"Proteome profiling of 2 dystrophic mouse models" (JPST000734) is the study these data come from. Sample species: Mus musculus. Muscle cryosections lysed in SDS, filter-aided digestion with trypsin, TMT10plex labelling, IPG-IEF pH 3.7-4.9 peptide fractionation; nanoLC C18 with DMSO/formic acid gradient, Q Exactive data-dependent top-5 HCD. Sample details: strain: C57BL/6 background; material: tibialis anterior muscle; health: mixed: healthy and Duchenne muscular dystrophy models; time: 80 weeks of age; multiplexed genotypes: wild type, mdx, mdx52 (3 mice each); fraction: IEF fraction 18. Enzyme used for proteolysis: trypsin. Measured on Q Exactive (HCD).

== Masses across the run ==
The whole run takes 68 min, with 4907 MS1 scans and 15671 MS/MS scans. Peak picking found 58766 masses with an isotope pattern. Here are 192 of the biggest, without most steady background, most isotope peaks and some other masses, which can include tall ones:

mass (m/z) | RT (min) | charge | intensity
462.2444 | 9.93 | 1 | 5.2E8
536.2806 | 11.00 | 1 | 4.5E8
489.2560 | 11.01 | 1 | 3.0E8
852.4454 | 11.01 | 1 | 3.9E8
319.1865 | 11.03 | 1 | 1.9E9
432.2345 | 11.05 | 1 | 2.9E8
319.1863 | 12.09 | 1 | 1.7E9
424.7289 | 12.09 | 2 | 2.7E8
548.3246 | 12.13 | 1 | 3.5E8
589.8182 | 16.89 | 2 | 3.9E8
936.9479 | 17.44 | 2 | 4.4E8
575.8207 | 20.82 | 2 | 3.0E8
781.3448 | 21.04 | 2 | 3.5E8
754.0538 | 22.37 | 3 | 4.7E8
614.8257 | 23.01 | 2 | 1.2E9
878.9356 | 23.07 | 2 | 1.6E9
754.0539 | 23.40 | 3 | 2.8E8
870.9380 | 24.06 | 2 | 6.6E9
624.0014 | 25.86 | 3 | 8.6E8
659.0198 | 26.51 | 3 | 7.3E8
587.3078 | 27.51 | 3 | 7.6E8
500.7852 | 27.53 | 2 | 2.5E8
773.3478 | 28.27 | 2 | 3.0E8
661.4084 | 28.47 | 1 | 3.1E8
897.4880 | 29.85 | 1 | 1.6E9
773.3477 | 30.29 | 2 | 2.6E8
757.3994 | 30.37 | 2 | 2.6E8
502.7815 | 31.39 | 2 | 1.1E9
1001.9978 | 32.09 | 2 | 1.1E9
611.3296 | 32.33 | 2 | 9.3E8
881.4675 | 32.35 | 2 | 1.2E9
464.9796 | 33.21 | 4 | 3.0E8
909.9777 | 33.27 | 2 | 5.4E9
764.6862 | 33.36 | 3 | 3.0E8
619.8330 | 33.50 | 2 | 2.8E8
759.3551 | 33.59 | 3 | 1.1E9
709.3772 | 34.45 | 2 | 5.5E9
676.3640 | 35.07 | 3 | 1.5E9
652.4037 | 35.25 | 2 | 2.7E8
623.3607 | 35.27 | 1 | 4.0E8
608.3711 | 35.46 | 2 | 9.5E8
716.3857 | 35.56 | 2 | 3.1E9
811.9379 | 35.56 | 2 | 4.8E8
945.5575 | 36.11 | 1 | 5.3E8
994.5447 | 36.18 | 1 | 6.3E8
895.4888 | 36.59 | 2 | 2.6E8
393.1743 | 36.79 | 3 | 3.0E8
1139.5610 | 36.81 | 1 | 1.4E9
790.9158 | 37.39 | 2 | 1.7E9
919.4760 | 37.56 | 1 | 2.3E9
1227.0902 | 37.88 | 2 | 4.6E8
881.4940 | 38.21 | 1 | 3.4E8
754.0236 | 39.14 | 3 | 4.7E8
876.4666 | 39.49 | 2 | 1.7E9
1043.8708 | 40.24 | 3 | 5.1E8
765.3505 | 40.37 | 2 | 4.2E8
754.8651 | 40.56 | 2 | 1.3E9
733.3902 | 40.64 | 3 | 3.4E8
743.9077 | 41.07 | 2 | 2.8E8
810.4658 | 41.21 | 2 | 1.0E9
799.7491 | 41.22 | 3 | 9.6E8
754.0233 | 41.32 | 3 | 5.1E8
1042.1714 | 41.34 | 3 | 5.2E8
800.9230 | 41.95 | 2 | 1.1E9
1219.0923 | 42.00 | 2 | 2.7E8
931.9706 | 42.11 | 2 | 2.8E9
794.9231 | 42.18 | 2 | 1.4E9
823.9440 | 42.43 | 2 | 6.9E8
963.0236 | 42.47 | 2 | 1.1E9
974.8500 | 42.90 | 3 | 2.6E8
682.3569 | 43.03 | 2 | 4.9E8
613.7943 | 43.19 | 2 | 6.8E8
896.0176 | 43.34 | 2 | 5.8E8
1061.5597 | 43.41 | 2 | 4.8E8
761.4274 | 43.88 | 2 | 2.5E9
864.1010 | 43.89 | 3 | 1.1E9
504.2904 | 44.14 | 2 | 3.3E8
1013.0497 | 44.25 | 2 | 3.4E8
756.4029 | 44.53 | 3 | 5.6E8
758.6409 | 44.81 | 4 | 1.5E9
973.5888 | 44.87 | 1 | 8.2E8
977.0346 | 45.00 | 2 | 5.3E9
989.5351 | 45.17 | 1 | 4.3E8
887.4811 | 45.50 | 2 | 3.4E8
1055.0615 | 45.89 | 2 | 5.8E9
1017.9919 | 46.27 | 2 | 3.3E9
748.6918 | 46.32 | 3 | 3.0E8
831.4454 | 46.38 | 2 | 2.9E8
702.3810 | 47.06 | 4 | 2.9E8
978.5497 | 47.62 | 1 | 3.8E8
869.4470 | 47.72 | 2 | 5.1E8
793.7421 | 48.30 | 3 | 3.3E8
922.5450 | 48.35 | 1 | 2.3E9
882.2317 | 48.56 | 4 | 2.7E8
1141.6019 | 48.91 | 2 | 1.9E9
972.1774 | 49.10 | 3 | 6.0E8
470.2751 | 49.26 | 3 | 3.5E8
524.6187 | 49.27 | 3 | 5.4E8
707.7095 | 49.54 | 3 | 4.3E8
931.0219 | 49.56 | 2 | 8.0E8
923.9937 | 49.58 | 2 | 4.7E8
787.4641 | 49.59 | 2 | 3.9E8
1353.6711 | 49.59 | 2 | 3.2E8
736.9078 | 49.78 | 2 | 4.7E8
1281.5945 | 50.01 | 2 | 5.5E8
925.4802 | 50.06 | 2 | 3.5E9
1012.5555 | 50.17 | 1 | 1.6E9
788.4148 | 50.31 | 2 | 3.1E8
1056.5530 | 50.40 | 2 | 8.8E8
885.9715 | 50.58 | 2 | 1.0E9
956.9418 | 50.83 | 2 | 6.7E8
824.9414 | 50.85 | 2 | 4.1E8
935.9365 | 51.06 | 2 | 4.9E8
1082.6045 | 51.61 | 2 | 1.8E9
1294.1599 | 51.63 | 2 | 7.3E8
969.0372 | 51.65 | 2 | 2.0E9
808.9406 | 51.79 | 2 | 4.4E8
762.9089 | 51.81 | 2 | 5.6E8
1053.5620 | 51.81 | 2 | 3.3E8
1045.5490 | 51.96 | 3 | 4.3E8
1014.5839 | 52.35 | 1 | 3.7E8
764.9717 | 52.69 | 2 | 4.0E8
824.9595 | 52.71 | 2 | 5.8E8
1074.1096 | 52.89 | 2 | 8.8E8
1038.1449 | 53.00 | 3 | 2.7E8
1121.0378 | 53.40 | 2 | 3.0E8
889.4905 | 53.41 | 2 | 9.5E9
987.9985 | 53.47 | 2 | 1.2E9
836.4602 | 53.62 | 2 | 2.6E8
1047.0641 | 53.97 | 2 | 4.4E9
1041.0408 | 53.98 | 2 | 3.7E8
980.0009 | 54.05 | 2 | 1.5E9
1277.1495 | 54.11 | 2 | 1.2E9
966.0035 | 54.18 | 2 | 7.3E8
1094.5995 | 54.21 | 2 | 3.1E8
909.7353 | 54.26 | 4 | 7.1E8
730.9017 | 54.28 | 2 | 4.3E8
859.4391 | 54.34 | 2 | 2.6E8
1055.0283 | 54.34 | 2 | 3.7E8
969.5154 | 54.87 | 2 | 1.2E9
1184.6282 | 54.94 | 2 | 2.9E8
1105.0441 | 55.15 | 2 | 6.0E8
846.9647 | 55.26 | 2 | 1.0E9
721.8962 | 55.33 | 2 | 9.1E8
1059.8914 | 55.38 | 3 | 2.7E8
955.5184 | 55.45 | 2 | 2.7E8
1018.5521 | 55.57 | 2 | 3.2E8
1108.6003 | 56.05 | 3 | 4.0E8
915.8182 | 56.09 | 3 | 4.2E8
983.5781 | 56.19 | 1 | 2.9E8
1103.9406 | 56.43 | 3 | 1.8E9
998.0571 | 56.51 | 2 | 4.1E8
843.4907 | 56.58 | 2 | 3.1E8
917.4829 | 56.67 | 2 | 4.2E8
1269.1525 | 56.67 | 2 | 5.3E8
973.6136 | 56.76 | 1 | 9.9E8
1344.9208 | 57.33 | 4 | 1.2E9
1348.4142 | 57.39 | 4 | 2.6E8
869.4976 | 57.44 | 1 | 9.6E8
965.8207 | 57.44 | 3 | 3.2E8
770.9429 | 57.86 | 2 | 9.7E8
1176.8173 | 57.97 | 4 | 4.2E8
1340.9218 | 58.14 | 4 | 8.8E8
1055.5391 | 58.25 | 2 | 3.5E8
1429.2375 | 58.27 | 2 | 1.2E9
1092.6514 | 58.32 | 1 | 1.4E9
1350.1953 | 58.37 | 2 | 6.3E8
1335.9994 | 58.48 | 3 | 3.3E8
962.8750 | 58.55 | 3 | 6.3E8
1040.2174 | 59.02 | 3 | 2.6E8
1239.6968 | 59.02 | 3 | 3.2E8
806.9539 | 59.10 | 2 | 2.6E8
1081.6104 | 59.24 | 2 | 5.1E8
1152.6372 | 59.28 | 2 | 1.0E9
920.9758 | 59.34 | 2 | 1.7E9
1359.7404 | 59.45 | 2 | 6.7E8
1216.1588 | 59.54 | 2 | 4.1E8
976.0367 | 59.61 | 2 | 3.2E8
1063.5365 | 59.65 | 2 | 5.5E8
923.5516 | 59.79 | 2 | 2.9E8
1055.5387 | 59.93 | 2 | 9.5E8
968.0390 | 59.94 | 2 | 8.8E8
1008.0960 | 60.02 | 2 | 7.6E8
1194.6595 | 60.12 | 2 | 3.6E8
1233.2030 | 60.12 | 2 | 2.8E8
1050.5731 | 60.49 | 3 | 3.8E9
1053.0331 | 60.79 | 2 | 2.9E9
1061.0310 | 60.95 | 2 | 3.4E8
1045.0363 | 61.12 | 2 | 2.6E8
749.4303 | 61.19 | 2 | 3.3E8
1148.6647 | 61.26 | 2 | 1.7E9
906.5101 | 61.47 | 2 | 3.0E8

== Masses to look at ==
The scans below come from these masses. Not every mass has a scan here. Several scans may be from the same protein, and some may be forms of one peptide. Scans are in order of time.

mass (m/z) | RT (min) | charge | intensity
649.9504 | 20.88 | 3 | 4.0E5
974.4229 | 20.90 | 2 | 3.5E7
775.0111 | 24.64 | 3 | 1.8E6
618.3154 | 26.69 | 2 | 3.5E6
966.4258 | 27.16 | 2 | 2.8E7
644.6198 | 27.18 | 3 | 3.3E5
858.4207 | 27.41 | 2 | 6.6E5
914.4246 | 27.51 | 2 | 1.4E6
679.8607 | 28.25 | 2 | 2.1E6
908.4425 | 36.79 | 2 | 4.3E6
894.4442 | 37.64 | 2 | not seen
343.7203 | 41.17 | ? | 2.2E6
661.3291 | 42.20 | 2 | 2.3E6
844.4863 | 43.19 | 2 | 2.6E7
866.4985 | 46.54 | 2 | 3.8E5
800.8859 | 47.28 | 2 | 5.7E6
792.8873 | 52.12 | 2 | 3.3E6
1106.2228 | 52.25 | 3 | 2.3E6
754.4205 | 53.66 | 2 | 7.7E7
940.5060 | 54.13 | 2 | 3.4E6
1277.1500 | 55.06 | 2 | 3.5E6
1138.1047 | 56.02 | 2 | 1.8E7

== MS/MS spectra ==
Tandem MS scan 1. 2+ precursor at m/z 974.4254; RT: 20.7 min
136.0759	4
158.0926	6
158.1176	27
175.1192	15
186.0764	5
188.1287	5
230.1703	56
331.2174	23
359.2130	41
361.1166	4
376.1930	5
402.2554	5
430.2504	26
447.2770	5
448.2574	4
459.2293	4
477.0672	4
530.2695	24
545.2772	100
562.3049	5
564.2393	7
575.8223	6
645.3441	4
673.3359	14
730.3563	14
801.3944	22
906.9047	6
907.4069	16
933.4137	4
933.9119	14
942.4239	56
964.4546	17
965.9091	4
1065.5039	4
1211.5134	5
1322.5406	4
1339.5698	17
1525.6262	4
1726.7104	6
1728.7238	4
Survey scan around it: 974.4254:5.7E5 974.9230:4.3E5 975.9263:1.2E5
Proposed peptide: [TMT6plex]-EADQGAYTC[Carbamidomethyl]EAM[Oxidation]NSR
Probability: 99%
Assigned peaks: 175.1192 -> y1; 376.1930 -> y3; 359.2130 -> b1; 430.2504 -> b2; 545.2772 -> b3; 673.3359 -> b4; 730.3563 -> b5; 801.3944 -> b6; 964.4546 -> b7; 1065.5039 -> b8; 158.0926 -> y1-17; 459.2293 -> y4-64; 530.2695 -> y5-64; 1211.5134 -> y11-64; 1339.5698 -> y12-64; 1525.6262 -> y14-64; 331.2174 -> a1; 402.2554 -> a2; 645.3441 -> a4; 942.4239 -> parent-64(2+); 965.9091 -> parent-17(2+); 361.1166 -> internal-C[Carbamidomethyl]EA; 136.0759 -> immonium Y; 230.1703 -> tag ion

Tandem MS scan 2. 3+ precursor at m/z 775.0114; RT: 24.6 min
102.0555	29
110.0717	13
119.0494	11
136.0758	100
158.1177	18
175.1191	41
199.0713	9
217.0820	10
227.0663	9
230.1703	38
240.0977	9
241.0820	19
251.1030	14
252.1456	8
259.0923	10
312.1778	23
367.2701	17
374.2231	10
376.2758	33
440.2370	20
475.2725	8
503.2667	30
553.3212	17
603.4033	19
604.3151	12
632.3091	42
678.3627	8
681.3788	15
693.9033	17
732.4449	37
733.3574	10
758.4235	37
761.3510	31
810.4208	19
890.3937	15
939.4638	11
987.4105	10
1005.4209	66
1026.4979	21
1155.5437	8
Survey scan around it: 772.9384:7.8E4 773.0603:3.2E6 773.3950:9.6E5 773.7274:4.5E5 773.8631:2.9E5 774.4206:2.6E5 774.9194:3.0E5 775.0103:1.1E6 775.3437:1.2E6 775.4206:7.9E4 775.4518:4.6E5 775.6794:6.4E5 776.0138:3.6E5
Proposed peptide: [TMT6plex]-SGEEEEDYESEEQLQHR
Probability: 99%
Assigned peaks: 175.1191 -> y1; 312.1778 -> y2; 440.2370 -> y3; 553.3212 -> y4; 681.3788 -> y5; 810.4208 -> y6; 939.4638 -> y7; 1026.4979 -> y8; 1155.5437 -> y9; 374.2231 -> b2; 503.2667 -> b3; 632.3091 -> b4; 761.3510 -> b5; 890.3937 -> b6; 1005.4209 -> b7; 987.4105 -> b7-18; 475.2725 -> a3; 604.3151 -> a4; 733.3574 -> a5; 199.0713 -> internal-ES-18; 217.0820 -> internal-ES; 241.0820 -> internal-EE-18; 259.0923 -> internal-EE; 102.0555 -> immonium E; 110.0717 -> immonium H; 136.0758 -> immonium Y; 230.1703 -> tag ion

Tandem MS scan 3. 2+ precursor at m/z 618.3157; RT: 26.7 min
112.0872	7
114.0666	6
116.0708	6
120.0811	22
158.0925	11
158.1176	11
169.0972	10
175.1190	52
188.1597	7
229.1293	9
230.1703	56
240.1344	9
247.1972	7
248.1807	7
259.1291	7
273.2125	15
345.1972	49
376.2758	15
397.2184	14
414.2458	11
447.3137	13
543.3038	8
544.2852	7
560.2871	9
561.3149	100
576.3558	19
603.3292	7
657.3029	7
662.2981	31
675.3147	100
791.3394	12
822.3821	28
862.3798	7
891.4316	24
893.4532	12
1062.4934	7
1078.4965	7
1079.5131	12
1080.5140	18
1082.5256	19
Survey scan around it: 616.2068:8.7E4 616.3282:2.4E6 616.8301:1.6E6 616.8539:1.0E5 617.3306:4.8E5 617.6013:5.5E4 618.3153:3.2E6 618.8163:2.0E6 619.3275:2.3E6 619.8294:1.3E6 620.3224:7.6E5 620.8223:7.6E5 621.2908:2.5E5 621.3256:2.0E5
Proposed peptide: [TMT6plex]-DGGTDFPAAR
Probability: 99%
Assigned peaks: 175.1190 -> y1; 414.2458 -> y4; 561.3149 -> y5; 891.4316 -> y9; 345.1972 -> b1; 560.2871 -> b4; 675.3147 -> b5; 822.3821 -> b6; 158.0925 -> y1-17; 229.1293 -> y2-17; 397.2184 -> y4-17; 544.2852 -> y5-17; 657.3029 -> b5-18; 169.0972 -> internal-PA; 240.1344 -> internal-PAA; 112.0872 -> immonium R-17; 120.0811 -> immonium F; 230.1703 -> tag ion

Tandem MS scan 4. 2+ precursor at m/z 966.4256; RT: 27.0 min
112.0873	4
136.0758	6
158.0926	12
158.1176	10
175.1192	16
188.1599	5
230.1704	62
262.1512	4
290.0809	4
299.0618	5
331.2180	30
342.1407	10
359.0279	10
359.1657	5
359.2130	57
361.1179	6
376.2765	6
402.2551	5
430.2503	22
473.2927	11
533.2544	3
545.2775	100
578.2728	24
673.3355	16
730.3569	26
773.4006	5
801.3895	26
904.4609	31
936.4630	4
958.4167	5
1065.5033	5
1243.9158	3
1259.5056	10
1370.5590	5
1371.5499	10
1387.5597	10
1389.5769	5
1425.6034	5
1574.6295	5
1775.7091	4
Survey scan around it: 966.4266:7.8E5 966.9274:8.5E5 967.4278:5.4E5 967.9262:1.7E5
Compared with scan 1, this peptide measures about 16.00 Da lighter. Recurring here: scan 1's b1, b2, b3, b4, b5, b6, b8 and y1.
Proposed peptide: [TMT6plex]-EADQGAYTC[Carbamidomethyl]EAMNSR
Probability: 99%
Assigned peaks: 175.1192 -> y1; 262.1512 -> y2; 578.2728 -> y5; 1259.5056 -> y11; 1387.5597 -> y12; 359.2130 -> b1; 430.2503 -> b2; 545.2775 -> b3; 673.3355 -> b4; 730.3569 -> b5; 801.3895 -> b6; 1065.5033 -> b8; 1425.6034 -> b11; 158.0926 -> y1-17; 359.1657 -> y3-17; 1370.5590 -> y12-17; 331.2180 -> a1; 402.2551 -> a2; 773.4006 -> a6; 290.0809 -> internal-C[Carbamidomethyl]E; 361.1179 -> internal-C[Carbamidomethyl]EA; 112.0873 -> immonium R-17; 136.0758 -> immonium Y; 230.1704 -> tag ion

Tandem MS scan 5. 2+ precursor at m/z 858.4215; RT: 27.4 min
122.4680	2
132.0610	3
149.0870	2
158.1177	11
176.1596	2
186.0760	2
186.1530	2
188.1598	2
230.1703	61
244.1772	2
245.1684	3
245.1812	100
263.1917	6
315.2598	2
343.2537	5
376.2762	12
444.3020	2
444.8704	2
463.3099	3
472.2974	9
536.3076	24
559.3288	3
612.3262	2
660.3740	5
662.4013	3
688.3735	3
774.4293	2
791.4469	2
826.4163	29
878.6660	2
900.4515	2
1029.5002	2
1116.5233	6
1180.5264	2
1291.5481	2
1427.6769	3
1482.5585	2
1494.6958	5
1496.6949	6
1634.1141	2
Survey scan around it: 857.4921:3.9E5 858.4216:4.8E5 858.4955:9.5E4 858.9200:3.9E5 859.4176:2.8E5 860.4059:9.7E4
Proposed peptide: [TMT6plex]-LESEM[Oxidation]ETDC[Carbamidomethyl]K[TMT6plex]
Probability: 65%
Could also be: none of these [35%]
Assigned peaks: 376.2762 -> y1; 536.3076 -> y2; 343.2537 -> b1; 472.2974 -> b2; 559.3288 -> b3; 688.3735 -> b4; 1180.5264 -> b8; 900.4515 -> b6-64; 1116.5233 -> b8-64; 315.2598 -> a1; 444.3020 -> a2; 660.3740 -> a4; 826.4163 -> parent-64(2+); 230.1703 -> tag ion

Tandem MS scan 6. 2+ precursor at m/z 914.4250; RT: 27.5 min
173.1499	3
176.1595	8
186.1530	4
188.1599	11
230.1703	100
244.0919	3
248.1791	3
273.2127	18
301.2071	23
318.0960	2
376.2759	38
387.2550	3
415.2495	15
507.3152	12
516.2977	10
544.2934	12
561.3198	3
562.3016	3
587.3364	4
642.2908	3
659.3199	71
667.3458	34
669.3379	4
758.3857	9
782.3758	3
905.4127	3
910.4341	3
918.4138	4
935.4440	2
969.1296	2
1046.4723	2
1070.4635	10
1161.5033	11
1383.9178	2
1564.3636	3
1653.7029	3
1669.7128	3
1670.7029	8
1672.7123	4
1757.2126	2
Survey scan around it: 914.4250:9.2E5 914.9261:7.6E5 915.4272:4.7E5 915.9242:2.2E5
Proposed peptide: [TMT6plex]-ANEDVC[Carbamidomethyl]QDC[Carbamidomethyl]MK[TMT6plex]
Probability: 99%
Assigned peaks: 376.2759 -> y1; 507.3152 -> y2; 667.3458 -> y3; 782.3758 -> y4; 910.4341 -> y5; 1070.4635 -> y6; 301.2071 -> b1; 415.2495 -> b2; 544.2934 -> b3; 659.3199 -> b4; 758.3857 -> b5; 918.4138 -> b6; 1046.4723 -> b7; 1161.5033 -> b8; 642.2908 -> b4-17; 273.2127 -> a1; 387.2550 -> a2; 516.2977 -> a3; 905.4127 -> parent-18(2+); 244.0919 -> internal-NE; 230.1703 -> tag ion

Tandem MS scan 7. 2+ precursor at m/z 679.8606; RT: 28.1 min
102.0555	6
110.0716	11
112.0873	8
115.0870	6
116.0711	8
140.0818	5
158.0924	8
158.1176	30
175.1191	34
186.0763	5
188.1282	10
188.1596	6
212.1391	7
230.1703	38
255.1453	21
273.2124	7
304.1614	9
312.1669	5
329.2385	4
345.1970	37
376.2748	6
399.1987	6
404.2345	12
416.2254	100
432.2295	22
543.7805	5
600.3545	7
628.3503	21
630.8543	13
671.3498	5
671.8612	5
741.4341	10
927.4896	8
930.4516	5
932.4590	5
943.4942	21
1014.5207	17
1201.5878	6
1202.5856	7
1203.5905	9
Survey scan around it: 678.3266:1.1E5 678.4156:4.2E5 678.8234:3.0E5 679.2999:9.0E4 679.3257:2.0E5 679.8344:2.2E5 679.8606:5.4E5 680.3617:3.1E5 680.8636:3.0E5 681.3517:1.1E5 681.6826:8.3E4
Proposed peptide: [TMT6plex]-DSPVLSN[Deamidated]SGPR
Probability: 99%
Assigned peaks: 175.1191 -> y1; 416.2254 -> y4; 927.4896 -> y9; 1014.5207 -> y10; 345.1970 -> b1; 432.2295 -> b2; 628.3503 -> b4; 741.4341 -> b5; 943.4942 -> b7; 158.0924 -> y1-17; 255.1453 -> y2-17; 312.1669 -> y3-17; 399.1987 -> y4-17; 404.2345 -> a2; 600.3545 -> a4; 671.3498 -> parent-17(2+); 112.0873 -> immonium R-17; 230.1703 -> tag ion

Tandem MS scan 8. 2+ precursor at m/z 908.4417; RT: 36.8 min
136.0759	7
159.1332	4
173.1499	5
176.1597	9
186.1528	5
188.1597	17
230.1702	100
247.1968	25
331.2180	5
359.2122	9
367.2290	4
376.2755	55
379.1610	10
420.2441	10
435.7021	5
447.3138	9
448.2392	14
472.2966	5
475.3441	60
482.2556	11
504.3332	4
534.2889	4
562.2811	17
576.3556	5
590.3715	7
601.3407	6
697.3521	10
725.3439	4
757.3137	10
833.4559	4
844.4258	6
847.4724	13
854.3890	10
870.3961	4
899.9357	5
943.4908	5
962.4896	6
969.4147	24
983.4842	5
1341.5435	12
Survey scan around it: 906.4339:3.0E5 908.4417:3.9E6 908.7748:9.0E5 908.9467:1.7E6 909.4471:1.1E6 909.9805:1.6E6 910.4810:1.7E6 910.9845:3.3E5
Proposed peptide: [TMT6plex]-W[Dioxidation]NYEDEQDVK[TMT6plex]
Probability: 90%
Assigned peaks: 376.2755 -> y1; 475.3441 -> y2; 590.3715 -> y3; 847.4724 -> y5; 448.2392 -> b1; 562.2811 -> b2; 725.3439 -> b3; 854.3890 -> b4; 969.4147 -> b5; 1341.5435 -> b8; 420.2441 -> a1; 534.2889 -> a2; 697.3521 -> a3; 899.9357 -> parent-17(2+); 136.0759 -> immonium Y; 230.1702 -> tag ion

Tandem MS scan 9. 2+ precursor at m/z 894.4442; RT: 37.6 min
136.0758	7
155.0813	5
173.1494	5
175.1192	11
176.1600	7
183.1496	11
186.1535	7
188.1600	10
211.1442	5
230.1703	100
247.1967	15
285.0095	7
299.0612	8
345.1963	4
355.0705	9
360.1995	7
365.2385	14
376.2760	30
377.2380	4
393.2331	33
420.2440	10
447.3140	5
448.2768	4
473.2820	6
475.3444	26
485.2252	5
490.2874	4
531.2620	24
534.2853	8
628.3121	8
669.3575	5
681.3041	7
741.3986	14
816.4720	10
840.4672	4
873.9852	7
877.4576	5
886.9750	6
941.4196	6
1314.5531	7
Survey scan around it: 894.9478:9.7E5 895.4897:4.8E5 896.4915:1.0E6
Relative to scan 8, the neutral mass is about 27.99 Da lighter. Recurring here: scan 8's y1 and y2. Shifted by that mass: that scan's b1 to 420.2440, b2 to 534.2853, b5 to 941.4196.
Proposed peptide: [TMT6plex]-W[Trp->Kynurenin]NYEDEQDVK[TMT6plex]
Probability: 90%
Assigned peaks: 376.2760 -> y1; 475.3444 -> y2; 420.2440 -> b1; 534.2853 -> b2; 941.4196 -> b5; 669.3575 -> a3; 136.0758 -> immonium Y; 230.1703 -> tag ion

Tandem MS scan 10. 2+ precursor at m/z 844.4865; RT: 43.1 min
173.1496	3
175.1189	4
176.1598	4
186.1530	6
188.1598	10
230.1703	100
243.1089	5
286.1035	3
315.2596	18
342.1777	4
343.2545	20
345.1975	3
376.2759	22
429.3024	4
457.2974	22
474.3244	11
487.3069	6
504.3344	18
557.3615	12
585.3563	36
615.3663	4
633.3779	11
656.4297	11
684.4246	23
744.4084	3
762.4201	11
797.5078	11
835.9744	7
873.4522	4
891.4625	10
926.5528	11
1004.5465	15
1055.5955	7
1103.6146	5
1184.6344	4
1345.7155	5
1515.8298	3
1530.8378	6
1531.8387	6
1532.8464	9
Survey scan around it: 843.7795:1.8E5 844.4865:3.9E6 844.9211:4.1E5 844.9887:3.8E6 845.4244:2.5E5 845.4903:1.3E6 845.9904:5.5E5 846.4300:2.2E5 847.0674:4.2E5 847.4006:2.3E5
Proposed peptide: [TMT6plex]-LNQVLEEEQK[TMT6plex]
Probability: 99%
Assigned peaks: 376.2759 -> y1; 504.3344 -> y2; 633.3779 -> y3; 762.4201 -> y4; 891.4625 -> y5; 1004.5465 -> y6; 1103.6146 -> y7; 1345.7155 -> y9; 343.2545 -> b1; 457.2974 -> b2; 585.3563 -> b3; 684.4246 -> b4; 797.5078 -> b5; 926.5528 -> b6; 1055.5955 -> b7; 1184.6344 -> b8; 487.3069 -> y2-17; 615.3663 -> y3-18; 744.4084 -> y4-18; 873.4522 -> y5-18; 315.2596 -> a1; 429.3024 -> a2; 557.3615 -> a3; 656.4297 -> a4; 835.9744 -> parent-17(2+); 243.1089 -> internal-NQ; 342.1777 -> internal-NQV; 230.1703 -> tag ion

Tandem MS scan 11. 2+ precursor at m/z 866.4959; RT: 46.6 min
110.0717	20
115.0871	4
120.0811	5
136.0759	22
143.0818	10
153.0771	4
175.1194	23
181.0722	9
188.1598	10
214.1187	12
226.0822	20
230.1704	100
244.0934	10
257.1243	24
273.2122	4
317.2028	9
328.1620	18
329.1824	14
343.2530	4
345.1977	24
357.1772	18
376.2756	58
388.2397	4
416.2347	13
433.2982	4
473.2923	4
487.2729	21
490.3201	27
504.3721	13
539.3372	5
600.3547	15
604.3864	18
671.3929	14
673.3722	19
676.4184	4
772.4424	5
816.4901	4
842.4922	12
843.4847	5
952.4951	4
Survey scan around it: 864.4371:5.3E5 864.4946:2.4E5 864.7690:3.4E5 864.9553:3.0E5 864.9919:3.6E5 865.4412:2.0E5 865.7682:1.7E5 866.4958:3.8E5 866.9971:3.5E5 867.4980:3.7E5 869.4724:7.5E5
Proposed peptide: [TMT6plex]-DAALATALGDK[Succinyl]K[TMT6plex]
Probability: 85%
Could also be: none of these [15%]
Assigned peaks: 376.2756 -> y1; 604.3864 -> y2; 345.1977 -> b1; 416.2347 -> b2; 487.2729 -> b3; 600.3547 -> b4; 671.3929 -> b5; 772.4424 -> b6; 843.4847 -> b7; 317.2028 -> a1; 388.2397 -> a2; 357.1772 -> internal-ALGD; 230.1704 -> tag ion

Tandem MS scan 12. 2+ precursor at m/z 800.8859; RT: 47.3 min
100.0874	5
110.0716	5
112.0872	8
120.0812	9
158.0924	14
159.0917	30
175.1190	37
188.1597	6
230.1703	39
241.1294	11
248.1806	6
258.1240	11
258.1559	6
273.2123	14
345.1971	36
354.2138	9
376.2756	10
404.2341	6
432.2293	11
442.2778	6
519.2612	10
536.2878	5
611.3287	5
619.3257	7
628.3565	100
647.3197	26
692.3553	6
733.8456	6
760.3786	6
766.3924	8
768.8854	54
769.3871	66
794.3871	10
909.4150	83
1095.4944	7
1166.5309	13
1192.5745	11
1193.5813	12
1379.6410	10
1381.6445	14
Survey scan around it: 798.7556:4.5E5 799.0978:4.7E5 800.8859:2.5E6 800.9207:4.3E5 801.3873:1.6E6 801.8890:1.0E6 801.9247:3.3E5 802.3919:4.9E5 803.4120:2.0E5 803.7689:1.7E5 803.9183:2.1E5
Proposed peptide: [TMT6plex]-N[Deamidated]SSQFDWALM[Oxidation]R
Probability: 99%
Assigned peaks: 175.1190 -> y1; 692.3553 -> y5; 345.1971 -> b1; 432.2293 -> b2; 519.2612 -> b3; 647.3197 -> b4; 794.3871 -> b5; 909.4150 -> b6; 1095.4944 -> b7; 1166.5309 -> b8; 158.0924 -> y1-17; 258.1559 -> y2-64; 442.2778 -> y4-64; 628.3565 -> y5-64; 1192.5745 -> y10-64; 404.2341 -> a2; 619.3257 -> a4; 766.3924 -> a5; 768.8854 -> parent-64(2+); 258.1240 -> internal-WA; 112.0872 -> immonium R-17; 120.0812 -> immonium F; 159.0917 -> immonium W; 230.1703 -> tag ion; 769.3871 -> parent-64(2+)+i; 1193.5813 -> y10-64+i

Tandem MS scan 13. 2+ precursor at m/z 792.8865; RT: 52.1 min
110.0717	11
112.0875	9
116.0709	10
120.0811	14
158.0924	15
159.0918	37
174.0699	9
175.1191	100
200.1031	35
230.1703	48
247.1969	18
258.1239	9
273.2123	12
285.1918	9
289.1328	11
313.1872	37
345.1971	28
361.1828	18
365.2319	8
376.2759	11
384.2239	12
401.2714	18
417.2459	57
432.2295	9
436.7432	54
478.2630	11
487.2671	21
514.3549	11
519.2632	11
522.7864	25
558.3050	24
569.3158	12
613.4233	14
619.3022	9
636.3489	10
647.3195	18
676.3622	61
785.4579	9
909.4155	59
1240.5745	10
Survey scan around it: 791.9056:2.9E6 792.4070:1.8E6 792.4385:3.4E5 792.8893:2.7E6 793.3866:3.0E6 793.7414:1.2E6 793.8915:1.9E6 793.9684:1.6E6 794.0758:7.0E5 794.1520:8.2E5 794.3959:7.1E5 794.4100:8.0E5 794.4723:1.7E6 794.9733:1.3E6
Relative to scan 12, the neutral mass is about 16.00 Da lighter. The peaks in common include that scan's b1, b2, b3, b4, b6 and y1. Moved by the same mass: that scan's y5 to 676.3622.
Proposed peptide: [TMT6plex]-N[Deamidated]SSQFDWALMR
Probability: 99%
Assigned peaks: 175.1191 -> y1; 676.3622 -> y5; 1240.5745 -> y10; 345.1971 -> b1; 432.2295 -> b2; 519.2632 -> b3; 647.3195 -> b4; 909.4155 -> b6; 158.0924 -> y1-17; 289.1328 -> y2-17; 258.1239 -> internal-WA; 112.0875 -> immonium R-17; 120.0811 -> immonium F; 159.0918 -> immonium W; 230.1703 -> tag ion

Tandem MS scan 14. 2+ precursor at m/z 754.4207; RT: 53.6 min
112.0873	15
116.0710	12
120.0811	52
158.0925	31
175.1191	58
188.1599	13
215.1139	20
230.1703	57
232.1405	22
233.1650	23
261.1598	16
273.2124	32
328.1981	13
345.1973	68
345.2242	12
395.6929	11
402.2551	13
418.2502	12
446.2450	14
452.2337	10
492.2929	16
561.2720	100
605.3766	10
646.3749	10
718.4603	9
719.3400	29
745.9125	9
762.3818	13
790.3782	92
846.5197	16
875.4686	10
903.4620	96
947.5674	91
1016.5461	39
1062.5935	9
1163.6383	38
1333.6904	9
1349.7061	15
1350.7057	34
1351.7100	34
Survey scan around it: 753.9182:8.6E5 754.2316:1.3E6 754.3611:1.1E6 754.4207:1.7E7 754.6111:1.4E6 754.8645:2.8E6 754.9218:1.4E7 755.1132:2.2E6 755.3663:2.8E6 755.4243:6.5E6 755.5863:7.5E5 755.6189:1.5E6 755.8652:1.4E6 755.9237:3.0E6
Proposed peptide: [TMT6plex]-DTDTGALLFIGR
Probability: 99%
Assigned peaks: 175.1191 -> y1; 232.1405 -> y2; 345.2242 -> y3; 492.2929 -> y4; 605.3766 -> y5; 718.4603 -> y6; 846.5197 -> y8; 947.5674 -> y9; 1062.5935 -> y10; 1163.6383 -> y11; 345.1973 -> b1; 446.2450 -> b2; 561.2720 -> b3; 719.3400 -> b5; 790.3782 -> b6; 903.4620 -> b7; 1016.5461 -> b8; 158.0925 -> y1-17; 215.1139 -> y2-17; 328.1981 -> y3-17; 418.2502 -> a2; 762.3818 -> a6; 875.4686 -> a7; 745.9125 -> parent-17(2+); 233.1650 -> internal-LF-28; 261.1598 -> internal-LF; 112.0873 -> immonium R-17; 120.0811 -> immonium F; 230.1703 -> tag ion

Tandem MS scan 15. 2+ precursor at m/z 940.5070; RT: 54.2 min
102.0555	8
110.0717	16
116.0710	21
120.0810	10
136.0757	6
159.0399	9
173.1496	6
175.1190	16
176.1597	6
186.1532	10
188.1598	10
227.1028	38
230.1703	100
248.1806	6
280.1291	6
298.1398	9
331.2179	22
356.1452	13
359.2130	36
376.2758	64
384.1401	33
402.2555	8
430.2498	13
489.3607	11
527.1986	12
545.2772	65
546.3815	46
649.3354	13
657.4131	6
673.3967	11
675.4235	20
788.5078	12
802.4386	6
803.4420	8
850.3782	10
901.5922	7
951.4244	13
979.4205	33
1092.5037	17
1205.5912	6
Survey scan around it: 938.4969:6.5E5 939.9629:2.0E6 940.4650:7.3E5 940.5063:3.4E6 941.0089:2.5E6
Proposed peptide: [TMT6plex]-EADSW[Dioxidation]EIIEGLK[TMT6plex]
Probability: 85%
Could also be: none of these [15%]
Assigned peaks: 376.2758 -> y1; 489.3607 -> y2; 546.3815 -> y3; 675.4235 -> y4; 788.5078 -> y5; 901.5922 -> y6; 359.2130 -> b1; 430.2498 -> b2; 545.2772 -> b3; 850.3782 -> b5; 979.4205 -> b6; 1092.5037 -> b7; 1205.5912 -> b8; 657.4131 -> y4-18; 331.2179 -> a1; 402.2555 -> a2; 951.4244 -> a6; 102.0555 -> immonium E; 230.1703 -> tag ion

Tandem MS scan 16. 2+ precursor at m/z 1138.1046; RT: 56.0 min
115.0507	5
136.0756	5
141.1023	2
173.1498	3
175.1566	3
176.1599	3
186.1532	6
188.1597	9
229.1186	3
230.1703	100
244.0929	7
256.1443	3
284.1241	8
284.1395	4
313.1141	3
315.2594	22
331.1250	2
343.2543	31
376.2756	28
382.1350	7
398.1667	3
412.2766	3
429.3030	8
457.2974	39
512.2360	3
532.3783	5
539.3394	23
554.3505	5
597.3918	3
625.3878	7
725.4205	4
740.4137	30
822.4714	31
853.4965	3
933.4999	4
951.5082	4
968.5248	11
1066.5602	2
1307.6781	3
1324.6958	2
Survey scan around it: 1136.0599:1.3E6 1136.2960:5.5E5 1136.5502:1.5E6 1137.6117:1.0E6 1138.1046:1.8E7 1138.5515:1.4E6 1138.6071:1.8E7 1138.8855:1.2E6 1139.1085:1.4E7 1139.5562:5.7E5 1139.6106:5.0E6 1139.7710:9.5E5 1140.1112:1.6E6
Proposed peptide: [TMT6plex]-INPADIDLENEPWYK[TMT6plex]
Probability: 99%
Assigned peaks: 376.2756 -> y1; 539.3394 -> y2; 725.4205 -> y3; 822.4714 -> y4; 951.5082 -> y5; 1307.6781 -> y8; 343.2543 -> b1; 457.2974 -> b2; 554.3505 -> b3; 625.3878 -> b4; 740.4137 -> b5; 853.4965 -> b6; 968.5248 -> b7; 1324.6958 -> b10; 933.4999 -> y5-18; 315.2594 -> a1; 429.3030 -> a2; 597.3918 -> a4; 229.1186 -> internal-DI; 244.0929 -> internal-EN; 256.1443 -> internal-PW-28; 284.1241 -> internal-PAD; 284.1395 -> internal-PW; 398.1667 -> internal-NPAD; 512.2360 -> internal-PADID; 136.0756 -> immonium Y; 230.1703 -> tag ion

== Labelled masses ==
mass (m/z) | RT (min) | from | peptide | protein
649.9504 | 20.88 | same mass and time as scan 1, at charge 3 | [TMT6plex]-EADQGAYTC[Carbamidomethyl]EAM[Oxidation]NSR | Hspg2
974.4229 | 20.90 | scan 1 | [TMT6plex]-EADQGAYTC[Carbamidomethyl]EAM[Oxidation]NSR | Hspg2
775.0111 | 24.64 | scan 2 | [TMT6plex]-SGEEEEDYESEEQLQHR | Coq9
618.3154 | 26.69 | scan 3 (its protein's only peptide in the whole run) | [TMT6plex]-DGGTDFPAAR | Lrig1 (or a close relative) (rests on one peptide)
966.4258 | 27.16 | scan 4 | [TMT6plex]-EADQGAYTC[Carbamidomethyl]EAMNSR | Hspg2
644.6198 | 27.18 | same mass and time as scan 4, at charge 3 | [TMT6plex]-EADQGAYTC[Carbamidomethyl]EAMNSR | Hspg2
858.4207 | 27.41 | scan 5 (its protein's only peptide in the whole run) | [TMT6plex]-LESEM[Oxidation]ETDC[Carbamidomethyl]K[TMT6plex] (uncertain) | Larp7, if the peptide is right (rests on one peptide)
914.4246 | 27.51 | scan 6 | [TMT6plex]-ANEDVC[Carbamidomethyl]QDC[Carbamidomethyl]MK[TMT6plex] | Psap
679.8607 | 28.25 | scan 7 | [TMT6plex]-DSPVLSN[Deamidated]SGPR | Atp13a1
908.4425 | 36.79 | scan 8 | [TMT6plex]-W[Dioxidation]NYEDEQDVK[TMT6plex] | Ganc
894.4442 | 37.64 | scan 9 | [TMT6plex]-W[Trp->Kynurenin]NYEDEQDVK[TMT6plex] | Ganc
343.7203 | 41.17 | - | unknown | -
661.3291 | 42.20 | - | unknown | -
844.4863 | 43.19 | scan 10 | [TMT6plex]-LNQVLEEEQK[TMT6plex] | Coq9
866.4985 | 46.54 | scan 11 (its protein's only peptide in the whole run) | [TMT6plex]-DAALATALGDK[Succinyl]K[TMT6plex] | Lmnb1 (rests on one peptide)
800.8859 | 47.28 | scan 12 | [TMT6plex]-N[Deamidated]SSQFDWALM[Oxidation]R | Lrpprc
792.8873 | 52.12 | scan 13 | [TMT6plex]-N[Deamidated]SSQFDWALMR | Lrpprc
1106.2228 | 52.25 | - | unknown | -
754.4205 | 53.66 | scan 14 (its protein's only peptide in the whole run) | [TMT6plex]-DTDTGALLFIGR | Serpinf1 (rests on one peptide)
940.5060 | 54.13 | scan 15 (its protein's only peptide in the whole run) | [TMT6plex]-EADSW[Dioxidation]EIIEGLK[TMT6plex] | Osbpl6 (rests on one peptide)
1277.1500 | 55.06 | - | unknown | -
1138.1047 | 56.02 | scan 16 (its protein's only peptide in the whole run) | [TMT6plex]-INPADIDLENEPWYK[TMT6plex] | Sorbs2 (or a close relative) (rests on one peptide)

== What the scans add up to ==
- Scans 2 and 10: 2 peptides of Ubiquinone biosynthesis protein COQ9, mitochondrial (Coq9, Q8K1Z0). These scans cover residues 81-97 and 152-161 of its 313 residues.